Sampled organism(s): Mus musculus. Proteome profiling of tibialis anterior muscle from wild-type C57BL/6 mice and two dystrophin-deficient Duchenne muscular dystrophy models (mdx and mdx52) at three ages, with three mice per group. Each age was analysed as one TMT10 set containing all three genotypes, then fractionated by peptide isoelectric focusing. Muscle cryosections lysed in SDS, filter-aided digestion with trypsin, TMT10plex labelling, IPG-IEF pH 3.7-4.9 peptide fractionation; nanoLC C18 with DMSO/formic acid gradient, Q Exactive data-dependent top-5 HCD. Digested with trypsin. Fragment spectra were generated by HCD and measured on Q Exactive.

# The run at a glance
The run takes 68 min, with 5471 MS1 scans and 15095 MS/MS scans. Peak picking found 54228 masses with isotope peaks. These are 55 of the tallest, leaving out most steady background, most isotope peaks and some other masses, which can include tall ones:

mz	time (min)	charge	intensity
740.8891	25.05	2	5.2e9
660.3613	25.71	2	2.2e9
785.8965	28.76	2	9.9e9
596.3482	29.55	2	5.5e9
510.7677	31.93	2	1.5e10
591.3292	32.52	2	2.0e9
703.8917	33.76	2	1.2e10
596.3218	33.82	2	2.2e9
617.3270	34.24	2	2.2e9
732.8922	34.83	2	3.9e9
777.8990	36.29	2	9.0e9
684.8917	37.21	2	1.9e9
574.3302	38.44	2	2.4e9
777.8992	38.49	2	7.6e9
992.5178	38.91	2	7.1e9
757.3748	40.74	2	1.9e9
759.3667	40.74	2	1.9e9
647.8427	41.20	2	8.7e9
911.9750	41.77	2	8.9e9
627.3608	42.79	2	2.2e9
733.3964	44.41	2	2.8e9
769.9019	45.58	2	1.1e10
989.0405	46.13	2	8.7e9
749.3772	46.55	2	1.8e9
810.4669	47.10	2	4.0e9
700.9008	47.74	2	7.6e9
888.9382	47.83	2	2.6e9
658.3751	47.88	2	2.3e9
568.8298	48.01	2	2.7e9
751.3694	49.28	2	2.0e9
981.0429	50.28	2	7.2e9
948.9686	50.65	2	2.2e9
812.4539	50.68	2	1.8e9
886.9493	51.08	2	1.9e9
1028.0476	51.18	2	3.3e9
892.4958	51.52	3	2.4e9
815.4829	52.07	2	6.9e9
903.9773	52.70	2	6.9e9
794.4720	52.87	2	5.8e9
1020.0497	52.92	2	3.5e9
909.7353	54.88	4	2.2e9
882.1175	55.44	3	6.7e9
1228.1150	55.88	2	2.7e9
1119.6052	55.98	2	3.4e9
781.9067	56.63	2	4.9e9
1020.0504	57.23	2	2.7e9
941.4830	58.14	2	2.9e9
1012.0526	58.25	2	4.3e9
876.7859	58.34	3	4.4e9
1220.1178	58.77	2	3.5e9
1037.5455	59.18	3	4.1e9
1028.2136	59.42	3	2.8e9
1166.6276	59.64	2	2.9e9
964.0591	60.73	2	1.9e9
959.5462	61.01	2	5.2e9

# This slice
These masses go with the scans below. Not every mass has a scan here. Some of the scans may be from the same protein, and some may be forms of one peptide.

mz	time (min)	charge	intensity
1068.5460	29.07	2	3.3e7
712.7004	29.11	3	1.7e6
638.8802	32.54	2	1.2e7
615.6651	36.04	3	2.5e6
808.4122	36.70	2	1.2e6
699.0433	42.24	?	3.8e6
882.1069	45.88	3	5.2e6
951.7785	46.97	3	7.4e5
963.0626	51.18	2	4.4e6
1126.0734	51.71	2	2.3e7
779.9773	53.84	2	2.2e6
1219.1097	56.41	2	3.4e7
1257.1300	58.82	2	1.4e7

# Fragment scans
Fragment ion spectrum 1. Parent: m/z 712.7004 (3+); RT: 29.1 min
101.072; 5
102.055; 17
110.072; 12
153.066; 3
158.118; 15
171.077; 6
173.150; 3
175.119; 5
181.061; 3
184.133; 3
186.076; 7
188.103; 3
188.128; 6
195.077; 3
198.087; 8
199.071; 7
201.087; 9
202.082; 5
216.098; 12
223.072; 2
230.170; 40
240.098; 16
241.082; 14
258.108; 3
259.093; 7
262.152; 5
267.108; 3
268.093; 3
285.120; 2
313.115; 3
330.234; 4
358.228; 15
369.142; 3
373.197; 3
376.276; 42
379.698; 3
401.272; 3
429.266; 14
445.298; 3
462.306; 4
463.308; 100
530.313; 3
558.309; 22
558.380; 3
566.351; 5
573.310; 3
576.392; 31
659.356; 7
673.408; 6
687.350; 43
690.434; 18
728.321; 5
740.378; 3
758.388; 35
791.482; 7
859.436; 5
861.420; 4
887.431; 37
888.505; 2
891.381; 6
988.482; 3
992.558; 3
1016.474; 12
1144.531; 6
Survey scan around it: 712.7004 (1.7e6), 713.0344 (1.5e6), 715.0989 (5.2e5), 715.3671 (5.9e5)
Fragment assignments:
y1+	376.276
y2+	463.308
y3+	576.392
y4+	690.434
y5+	791.482
y7+	992.558
b1+	358.228
b2+	429.266
b3+	558.309
b4+	687.350
b5+	758.388
b6+	887.431
b7+	1016.474
b8+	1144.531
y2-H2O+	445.298
y3-H2O+	558.380
y4-NH3+	673.408
y6-NH3+	888.505
b5-H2O+	740.378
a1+	330.234
a2+	401.272
a3+	530.313
a4+	659.356
a6+	859.436
a7+	988.482
int. QS-CO	188.103
int. QS-H2O	198.087
int. AE	201.087
int. SN	202.082
int. QS	216.098
int. EQ-H2O	240.098
int. EE-H2O	241.082
int. EQ	258.108
int. EE	259.093
imm. Q	101.072
imm. E	102.055
tag ion	230.170
Candidates, best first:
#1 [TMT6plex]-QAEEAEEQSNTNLSK[TMT6plex] | 99%
From: Myosin-2 (Myh2, G3UW82)

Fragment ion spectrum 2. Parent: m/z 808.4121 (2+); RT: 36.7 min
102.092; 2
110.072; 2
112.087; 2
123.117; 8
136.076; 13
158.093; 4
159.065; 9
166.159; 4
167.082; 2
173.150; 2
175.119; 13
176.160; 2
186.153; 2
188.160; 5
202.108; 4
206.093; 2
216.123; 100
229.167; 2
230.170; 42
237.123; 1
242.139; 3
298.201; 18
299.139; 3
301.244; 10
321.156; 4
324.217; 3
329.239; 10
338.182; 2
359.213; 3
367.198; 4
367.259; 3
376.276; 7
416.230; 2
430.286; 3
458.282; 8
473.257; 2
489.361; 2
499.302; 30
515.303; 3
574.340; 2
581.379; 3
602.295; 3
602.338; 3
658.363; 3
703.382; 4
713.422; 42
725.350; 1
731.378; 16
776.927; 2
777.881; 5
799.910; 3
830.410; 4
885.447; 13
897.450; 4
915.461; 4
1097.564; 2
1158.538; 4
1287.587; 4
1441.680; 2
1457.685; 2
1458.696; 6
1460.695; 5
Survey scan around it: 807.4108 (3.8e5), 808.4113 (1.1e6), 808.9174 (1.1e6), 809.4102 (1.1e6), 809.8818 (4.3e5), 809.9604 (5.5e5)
Fragment assignments:
y1+	175.119
y2+	338.182
y4+	602.295
y7+	885.447
y10+	1158.538
y11+	1287.587
b1+	329.239
b2+	458.282
b3+	515.303
b4+	602.338
b5+	731.378
b7+	915.461
y1-NH3+	158.093
y2-NH3+	321.156
b7-H2O+	897.450
b9-H2O+	1097.564
a1+	301.244
a2+	430.286
a4+	574.340
a5+	703.382
imm. R-NH3	112.087
imm. Y	136.076
tag ion	230.170
Candidates, best first:
#1 [TMT6plex]-VEGSEPSVTYYR | 99%
From: Cytochrome b5 type B (Cyb5b, Q9CQX2)

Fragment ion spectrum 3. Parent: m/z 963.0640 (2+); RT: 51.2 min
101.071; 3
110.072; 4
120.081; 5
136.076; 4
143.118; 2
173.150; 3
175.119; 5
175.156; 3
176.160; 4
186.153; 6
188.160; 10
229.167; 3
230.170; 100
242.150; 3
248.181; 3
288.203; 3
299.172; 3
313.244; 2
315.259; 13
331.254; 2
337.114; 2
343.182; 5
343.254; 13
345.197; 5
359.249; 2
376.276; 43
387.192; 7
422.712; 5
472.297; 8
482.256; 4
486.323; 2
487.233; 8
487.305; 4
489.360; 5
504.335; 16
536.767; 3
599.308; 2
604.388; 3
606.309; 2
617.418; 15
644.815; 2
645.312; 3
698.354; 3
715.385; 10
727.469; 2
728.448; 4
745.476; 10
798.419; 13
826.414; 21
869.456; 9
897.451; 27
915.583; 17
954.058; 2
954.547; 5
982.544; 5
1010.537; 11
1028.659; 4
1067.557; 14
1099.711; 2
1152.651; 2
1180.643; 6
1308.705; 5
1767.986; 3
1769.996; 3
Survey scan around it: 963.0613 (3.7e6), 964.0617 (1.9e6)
Fragment assignments:
y1+	376.276
y2+	504.335
y3+	617.418
y4+	745.476
y6+	915.583
y7+	1028.659
y8+	1099.711
b1+	343.254
b2+	472.297
b4+	698.354
b5+	826.414
b6+	897.451
b7+	1010.537
b8+	1067.557
b9+	1180.643
b10+	1308.705
y1-NH3+	359.249
y2-H2O+	486.323
y2-NH3+	487.305
y4-H2O+	727.469
y4-NH3+	728.448
a1+	315.259
a5+	798.419
a6+	869.456
a7+	982.544
a9+	1152.651
precursor-H2O++	954.058
precursor-NH3++	954.547
int. IQ	242.150
int. GIQ	299.172
imm. Q	101.071
tag ion	230.170
Candidates, best first:
#1 [TMT6plex]-IED[Dehydrated]EQAIGIQLQK[TMT6plex] | 75%
#2 [TMT6plex]-IEDE[Dehydrated]QAIGIQLQK[TMT6plex] | 15%
Too few site-determining ions to place the modification firmly.
From: Myosin-2 (Myh2, G3UW82)

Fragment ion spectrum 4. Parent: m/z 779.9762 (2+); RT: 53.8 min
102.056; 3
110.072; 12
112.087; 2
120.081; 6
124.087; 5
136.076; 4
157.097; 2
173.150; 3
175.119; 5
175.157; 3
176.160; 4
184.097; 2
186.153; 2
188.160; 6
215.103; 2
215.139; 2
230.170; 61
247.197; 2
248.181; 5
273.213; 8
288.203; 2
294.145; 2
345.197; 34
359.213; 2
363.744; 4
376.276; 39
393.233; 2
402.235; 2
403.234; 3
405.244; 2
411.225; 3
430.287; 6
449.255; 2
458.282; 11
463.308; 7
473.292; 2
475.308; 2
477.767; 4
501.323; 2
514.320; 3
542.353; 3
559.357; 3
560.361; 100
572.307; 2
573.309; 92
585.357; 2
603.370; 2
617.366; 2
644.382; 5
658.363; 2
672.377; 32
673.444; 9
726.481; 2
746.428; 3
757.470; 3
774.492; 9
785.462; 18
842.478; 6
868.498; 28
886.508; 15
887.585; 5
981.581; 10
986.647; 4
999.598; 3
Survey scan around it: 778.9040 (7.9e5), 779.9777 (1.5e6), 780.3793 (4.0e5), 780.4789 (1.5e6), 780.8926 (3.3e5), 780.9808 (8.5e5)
Fragment assignments:
y1+	376.276
y2+	463.308
y3+	560.361
y4+	673.444
y5+	774.492
y6+	887.585
y7+	986.647
b1+	345.197
b2+	458.282
b3+	573.309
b4+	672.377
b5+	785.462
b6+	886.508
b7+	999.598
y3-H2O+	542.353
y5-NH3+	757.470
b6-H2O+	868.498
b7-H2O+	981.581
a2+	430.287
a4+	644.382
int. DV	215.103
int. IT	215.139
tag ion	230.170
Candidates, best first:
#1 [TMT6plex]-DLDVITIPSK[TMT6plex] | 99%
From: Kinesin-like protein KIF2A (Kif2a, P28740)

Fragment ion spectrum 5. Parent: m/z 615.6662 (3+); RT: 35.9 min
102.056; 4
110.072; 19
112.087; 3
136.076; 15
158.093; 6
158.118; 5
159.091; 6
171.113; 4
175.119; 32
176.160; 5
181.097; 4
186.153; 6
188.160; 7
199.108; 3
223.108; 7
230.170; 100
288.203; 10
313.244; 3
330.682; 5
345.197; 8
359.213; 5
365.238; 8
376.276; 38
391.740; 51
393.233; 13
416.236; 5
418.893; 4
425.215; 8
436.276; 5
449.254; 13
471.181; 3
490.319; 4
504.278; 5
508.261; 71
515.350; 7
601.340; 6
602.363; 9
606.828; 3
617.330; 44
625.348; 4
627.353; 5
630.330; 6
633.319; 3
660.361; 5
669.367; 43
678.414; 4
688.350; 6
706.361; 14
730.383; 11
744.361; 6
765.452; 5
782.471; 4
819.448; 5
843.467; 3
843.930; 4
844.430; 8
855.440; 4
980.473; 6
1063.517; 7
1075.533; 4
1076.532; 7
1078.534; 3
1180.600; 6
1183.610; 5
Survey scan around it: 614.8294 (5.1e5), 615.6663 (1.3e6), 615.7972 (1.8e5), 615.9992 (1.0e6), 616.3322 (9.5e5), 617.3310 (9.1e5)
Fragment assignments:
y1+	376.276
y4+	782.471
y4++	391.740
y5++	449.254
y9++	669.367
b1+	393.233
b2+	508.261
b4+	706.361
b5+	819.448
b7+	1063.517
y2-NH3+	515.350
y3-NH3+	678.414
y4-NH3+	765.452
y9-H2O++	660.361
b4-H2O+	688.350
a1+	365.238
int. PT-CO	171.113
int. PT-H2O	181.097
int. PT	199.108
imm. E	102.056
imm. R-NH3	112.087
imm. Y	136.076
tag ion	230.170
Candidates, best first:
#1 [TMT6plex]-YDPTIEDSYRK[TMT6plex] | 99%
From: Isoform 2B of GTPase KRas (Kras, P32883-2) (or a close relative)

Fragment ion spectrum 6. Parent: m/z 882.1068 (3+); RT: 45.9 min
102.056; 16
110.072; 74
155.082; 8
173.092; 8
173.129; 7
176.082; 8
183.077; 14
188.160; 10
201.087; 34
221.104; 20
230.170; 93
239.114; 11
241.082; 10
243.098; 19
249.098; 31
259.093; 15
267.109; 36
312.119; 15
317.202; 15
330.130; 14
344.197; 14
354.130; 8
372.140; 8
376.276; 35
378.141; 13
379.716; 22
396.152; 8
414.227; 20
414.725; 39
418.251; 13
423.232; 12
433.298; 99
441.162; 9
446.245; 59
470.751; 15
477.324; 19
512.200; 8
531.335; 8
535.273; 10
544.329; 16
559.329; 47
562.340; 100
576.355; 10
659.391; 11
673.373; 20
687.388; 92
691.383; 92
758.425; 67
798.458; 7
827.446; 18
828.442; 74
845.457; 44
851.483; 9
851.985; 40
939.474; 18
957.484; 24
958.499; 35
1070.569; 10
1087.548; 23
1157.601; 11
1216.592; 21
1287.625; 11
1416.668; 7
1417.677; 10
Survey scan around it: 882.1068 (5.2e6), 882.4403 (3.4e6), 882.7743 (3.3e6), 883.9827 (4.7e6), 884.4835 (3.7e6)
Fragment assignments:
y1+	376.276
y2+	433.298
y3+	562.340
y4+	691.383
y5+	828.442
y5++	414.725
y6+	957.484
y7+	1070.569
y8+	1157.601
y3-H2O+	544.329
y4-H2O+	673.373
y6-H2O+	939.474
int. EEA-H2O	312.119
int. EEA	330.130
int. EHE-H2O	378.141
int. EHE	396.152
imm. E	102.056
imm. H	110.072
tag ion	230.170
Candidates, best first:
#1 [TMT6plex]-CELQAALEEAEASLEHEEGK[TMT6plex] | 45%
#2 [TMT6plex]-CEIQAALEEAEASLEHEEGK[TMT6plex] | 45%
I/L variants: identical fragment masses.
From: Myosin-2 (Myh2, G3UW82) (or a close relative)

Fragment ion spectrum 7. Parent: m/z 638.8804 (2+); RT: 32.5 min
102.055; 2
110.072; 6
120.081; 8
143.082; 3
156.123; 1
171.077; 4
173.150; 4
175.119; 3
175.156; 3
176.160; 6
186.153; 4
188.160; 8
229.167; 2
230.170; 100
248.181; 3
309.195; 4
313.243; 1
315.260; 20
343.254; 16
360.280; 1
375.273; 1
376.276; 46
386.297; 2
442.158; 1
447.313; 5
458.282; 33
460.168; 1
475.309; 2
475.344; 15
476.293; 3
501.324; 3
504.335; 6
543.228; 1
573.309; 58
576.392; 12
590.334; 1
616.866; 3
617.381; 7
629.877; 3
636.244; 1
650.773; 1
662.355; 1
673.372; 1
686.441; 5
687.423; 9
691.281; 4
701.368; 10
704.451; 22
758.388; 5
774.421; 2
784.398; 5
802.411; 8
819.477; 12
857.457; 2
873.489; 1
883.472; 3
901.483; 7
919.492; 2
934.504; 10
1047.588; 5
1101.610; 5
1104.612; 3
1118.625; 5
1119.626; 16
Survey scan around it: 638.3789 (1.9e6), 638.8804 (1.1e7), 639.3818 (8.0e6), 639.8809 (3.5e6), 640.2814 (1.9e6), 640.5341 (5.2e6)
Fragment assignments:
y1+	376.276
y2+	475.344
y3+	576.392
y4+	704.451
y5+	819.477
y6+	934.504
b1+	343.254
b2+	458.282
b3+	573.309
b4+	701.368
b5+	802.411
b6+	901.483
y4-H2O+	686.441
y4-NH3+	687.423
b5-H2O+	784.398
b6-H2O+	883.472
a1+	315.260
a4+	673.372
a5+	774.421
a6+	873.489
precursor-H2O++	629.877
int. DDQT	460.168
tag ion	230.170
Candidates, best first:
#1 [TMT6plex]-IDDQTVK[TMT6plex] | 99%
From: Ubiquitin carboxyl-terminal hydrolase 10 (Usp10, P52479)

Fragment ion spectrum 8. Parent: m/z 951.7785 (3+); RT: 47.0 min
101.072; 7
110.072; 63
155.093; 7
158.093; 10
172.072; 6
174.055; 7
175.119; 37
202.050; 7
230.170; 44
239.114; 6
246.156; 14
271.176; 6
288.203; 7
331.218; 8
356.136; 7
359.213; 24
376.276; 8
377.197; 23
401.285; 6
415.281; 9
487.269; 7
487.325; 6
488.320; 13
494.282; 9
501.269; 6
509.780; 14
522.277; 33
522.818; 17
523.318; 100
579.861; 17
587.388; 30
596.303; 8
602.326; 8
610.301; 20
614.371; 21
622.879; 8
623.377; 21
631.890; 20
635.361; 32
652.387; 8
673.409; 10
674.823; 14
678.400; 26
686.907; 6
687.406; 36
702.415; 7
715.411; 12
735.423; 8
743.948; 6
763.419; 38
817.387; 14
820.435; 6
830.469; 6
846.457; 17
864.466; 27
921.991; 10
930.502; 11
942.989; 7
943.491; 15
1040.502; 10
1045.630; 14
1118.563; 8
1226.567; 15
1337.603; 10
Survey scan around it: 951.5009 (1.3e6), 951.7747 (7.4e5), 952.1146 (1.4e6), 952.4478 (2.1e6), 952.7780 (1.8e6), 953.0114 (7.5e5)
Fragment assignments:
y1+	175.119
y2+	288.203
y3+	401.285
y4+	488.320
y5+	587.388
y6+	702.415
y7+	830.469
y9+	1118.563
b1+	359.213
b2+	522.277
b3+	635.361
b4+	763.419
b5+	864.466
b6++	501.269
b7++	610.301
b8++	674.823
y1-NH3+	158.093
y2-NH3+	271.176
b5-H2O+	846.457
a1+	331.218
a2+	494.282
a4+	735.423
int. TH	239.114
int. HW[Dioxidation]	356.136
imm. Q	101.072
imm. H	110.072
tag ion	230.170
Candidates, best first:
#1 [TMT6plex]-EYLQTHW[Dioxidation]EEEEC[Carbamidomethyl]QQDVSLLR | 90%
From: Enolase-phosphatase E1 (Enoph1, Q8BGB7)

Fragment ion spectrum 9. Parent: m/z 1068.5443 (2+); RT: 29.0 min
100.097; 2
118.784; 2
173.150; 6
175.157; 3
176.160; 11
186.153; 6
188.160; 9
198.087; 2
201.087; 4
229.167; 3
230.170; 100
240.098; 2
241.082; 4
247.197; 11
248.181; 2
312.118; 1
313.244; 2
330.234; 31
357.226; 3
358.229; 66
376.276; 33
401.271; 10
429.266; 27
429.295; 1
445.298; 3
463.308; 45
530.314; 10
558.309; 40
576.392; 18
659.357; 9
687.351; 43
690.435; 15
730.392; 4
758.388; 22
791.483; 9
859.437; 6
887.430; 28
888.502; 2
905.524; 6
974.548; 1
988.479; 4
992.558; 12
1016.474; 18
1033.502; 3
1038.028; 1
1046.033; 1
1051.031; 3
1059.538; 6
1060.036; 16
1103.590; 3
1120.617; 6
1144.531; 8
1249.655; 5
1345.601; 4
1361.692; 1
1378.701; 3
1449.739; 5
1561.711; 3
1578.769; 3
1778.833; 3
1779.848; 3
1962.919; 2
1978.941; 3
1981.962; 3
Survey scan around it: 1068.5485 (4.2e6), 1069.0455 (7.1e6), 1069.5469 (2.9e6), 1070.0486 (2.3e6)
The same neutral mass as scan 1, in a different charge state and at about the same time. Recurring here: scan 1's b7+, b8+, y1+, y2+, y3+, y4+, y5+ and y7+.
Fragment assignments:
y1+	376.276
y2+	463.308
y3+	576.392
y4+	690.435
y5+	791.483
y6+	905.524
y7+	992.558
y8+	1120.617
y9+	1249.655
y10+	1378.701
y11+	1449.739
y12+	1578.769
b1+	358.229
b2+	429.266
b3+	558.309
b4+	687.351
b5+	758.388
b6+	887.430
b7+	1016.474
b8+	1144.531
b10+	1345.601
y2-H2O+	445.298
y6-NH3+	888.502
y7-H2O+	974.548
y8-NH3+	1103.590
a1+	330.234
a2+	401.271
a3+	530.314
a4+	659.357
a5+	730.392
a6+	859.437
a7+	988.479
precursor-H2O++	1059.538
precursor-NH3++	1060.036
int. AE	201.087
tag ion	230.170
Candidates, best first:
#1 [TMT6plex]-QAEEAEEQSNTNLSK[TMT6plex] | 99%
From: Myosin-2 (Myh2, G3UW82)

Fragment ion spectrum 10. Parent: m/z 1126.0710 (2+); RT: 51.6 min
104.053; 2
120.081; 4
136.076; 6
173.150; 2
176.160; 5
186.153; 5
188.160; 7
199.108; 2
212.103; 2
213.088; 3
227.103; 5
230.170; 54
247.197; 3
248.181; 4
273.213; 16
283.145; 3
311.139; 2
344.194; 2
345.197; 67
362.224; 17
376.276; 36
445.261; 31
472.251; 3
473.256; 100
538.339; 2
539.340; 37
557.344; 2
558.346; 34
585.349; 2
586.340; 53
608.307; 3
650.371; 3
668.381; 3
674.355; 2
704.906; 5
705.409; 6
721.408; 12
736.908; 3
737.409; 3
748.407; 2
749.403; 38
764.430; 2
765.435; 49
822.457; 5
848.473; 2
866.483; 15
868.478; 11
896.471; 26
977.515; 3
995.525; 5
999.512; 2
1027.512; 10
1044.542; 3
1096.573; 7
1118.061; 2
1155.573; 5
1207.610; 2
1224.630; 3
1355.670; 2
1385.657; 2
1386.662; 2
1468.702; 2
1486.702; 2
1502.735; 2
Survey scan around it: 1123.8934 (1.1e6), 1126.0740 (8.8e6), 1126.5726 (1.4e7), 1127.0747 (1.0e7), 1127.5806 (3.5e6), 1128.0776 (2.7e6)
Fragment assignments:
y1+	376.276
y2+	539.340
y3+	668.381
y4+	765.435
y5+	866.483
y6+	995.525
y7+	1096.573
y8+	1224.630
y9+	1355.670
y10+	1502.735
b1+	345.197
b2+	473.256
b3+	586.340
b4+	749.403
b5+	896.471
b6+	1027.512
b7+	1155.573
b9+	1385.657
b10+	1486.702
y3-H2O+	650.371
y4-NH3+	748.407
y5-H2O+	848.473
y6-H2O+	977.515
y8-NH3+	1207.610
b10-H2O+	1468.702
a2+	445.261
a3+	558.346
a4+	721.408
a5+	868.478
a6+	999.512
int. TP	199.108
int. PE	227.103
int. YF-CO	283.145
int. YF	311.139
imm. M	104.053
imm. F	120.081
imm. Y	136.076
tag ion	230.170
b9+ isotope	1386.662
Candidates, best first:
#1 [TMT6plex]-DQIYFMQTETPEYK[TMT6plex] | 99%
From: Nebulin (Neb, A0A571BF58)

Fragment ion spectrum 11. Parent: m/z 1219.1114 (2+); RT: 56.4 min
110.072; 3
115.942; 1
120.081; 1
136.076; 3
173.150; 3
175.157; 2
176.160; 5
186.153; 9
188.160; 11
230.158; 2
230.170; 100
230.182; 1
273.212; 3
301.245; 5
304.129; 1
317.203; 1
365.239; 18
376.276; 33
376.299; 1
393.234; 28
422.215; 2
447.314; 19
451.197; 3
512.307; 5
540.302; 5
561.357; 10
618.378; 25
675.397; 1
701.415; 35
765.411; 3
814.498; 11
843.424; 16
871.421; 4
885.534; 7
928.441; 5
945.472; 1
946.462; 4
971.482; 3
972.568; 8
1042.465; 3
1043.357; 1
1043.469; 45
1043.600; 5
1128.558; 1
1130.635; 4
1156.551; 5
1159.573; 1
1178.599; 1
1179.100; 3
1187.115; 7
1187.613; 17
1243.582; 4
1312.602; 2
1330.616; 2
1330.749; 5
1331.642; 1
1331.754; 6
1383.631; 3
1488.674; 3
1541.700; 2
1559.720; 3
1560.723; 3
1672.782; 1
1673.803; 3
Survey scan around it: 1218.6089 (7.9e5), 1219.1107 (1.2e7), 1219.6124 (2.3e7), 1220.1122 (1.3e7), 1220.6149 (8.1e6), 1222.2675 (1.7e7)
Fragment assignments:
y1+	376.276
y2+	447.314
y3+	561.357
y4+	618.378
y5+	765.411
b1+	393.234
b2+	540.302
b5+	871.421
b6+	928.441
b7+	1043.469
b8+	1156.551
b9+	1243.582
b10+	1330.616
b12+	1488.674
b13+	1559.720
y5-CH4SO+	701.415
y6-CH4SO+	814.498
y7-CH4SO+	885.534
y8-CH4SO+	972.568
y9-CH4SO+	1043.600
y10-CH4SO+	1130.635
y12-CH4SO+	1330.749
b10-H2O+	1312.602
b11-H2O+	1383.631
b13-H2O+	1541.700
a1+	365.239
a2+	512.307
a5+	843.424
a8+	1128.558
precursor-CH4SO++	1187.115
imm. F	120.081
imm. Y	136.076
tag ion	230.170
precursor-CH4SO++ isotope	1187.613
y12-CH4SO+ isotope	1331.754
b13+ isotope	1560.723
Candidates, best first:
#1 [TMT6plex]-YFD[Dehydrated]SFGDLSSASAIM[Oxidation]GNAK[TMT6plex] | 55%
#2 [TMT6plex]-YFDS[Dehydrated]FGDLSSASAIM[Oxidation]GNAK[TMT6plex] | 25%
#3 [TMT6plex]-YFDSFGD[Dehydrated]LSSASAIM[Oxidation]GNAK[TMT6plex] | 10%
Too few site-determining ions to place the modification firmly.
From: Beta-globin (Hbbt1, A8DUK2)

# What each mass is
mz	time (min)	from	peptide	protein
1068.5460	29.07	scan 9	[TMT6plex]-QAEEAEEQSNTNLSK[TMT6plex]	Myh2
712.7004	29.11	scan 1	[TMT6plex]-QAEEAEEQSNTNLSK[TMT6plex]	Myh2
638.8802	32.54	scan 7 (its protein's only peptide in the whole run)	[TMT6plex]-IDDQTVK[TMT6plex]	Usp10 (rests on one peptide)
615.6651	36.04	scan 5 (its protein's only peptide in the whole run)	[TMT6plex]-YDPTIEDSYRK[TMT6plex]	Kras (or a close relative) (rests on one peptide)
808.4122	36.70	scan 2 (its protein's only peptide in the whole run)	[TMT6plex]-VEGSEPSVTYYR	Cyb5b (rests on one peptide)
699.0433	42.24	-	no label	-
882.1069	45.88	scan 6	[TMT6plex]-CELQAALEEAEASLEHEEGK[TMT6plex] (I or L uncertain)	Myh2 (or a close relative)
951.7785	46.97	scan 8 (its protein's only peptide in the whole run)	[TMT6plex]-EYLQTHW[Dioxidation]EEEEC[Carbamidomethyl]QQDVSLLR	Enoph1 (rests on one peptide)
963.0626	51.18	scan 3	[TMT6plex]-IED[Dehydrated]EQAIGIQLQK[TMT6plex] (site uncertain)	Myh2
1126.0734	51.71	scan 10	[TMT6plex]-DQIYFMQTETPEYK[TMT6plex]	Neb
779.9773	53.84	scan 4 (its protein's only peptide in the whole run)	[TMT6plex]-DLDVITIPSK[TMT6plex]	Kif2a (rests on one peptide)
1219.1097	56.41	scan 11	[TMT6plex]-YFD[Dehydrated]SFGDLSSASAIM[Oxidation]GNAK[TMT6plex] (site uncertain)	Hbbt1
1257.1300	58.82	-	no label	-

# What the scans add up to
- Scans 1, 3, 6 and 9: 3 peptides of Myosin-2 (Myh2, G3UW82). These scans cover residues 1101-1113, 1545-1564 and 1888-1902 of its 1942 residues. 1 of the peptides could also come from a close relative.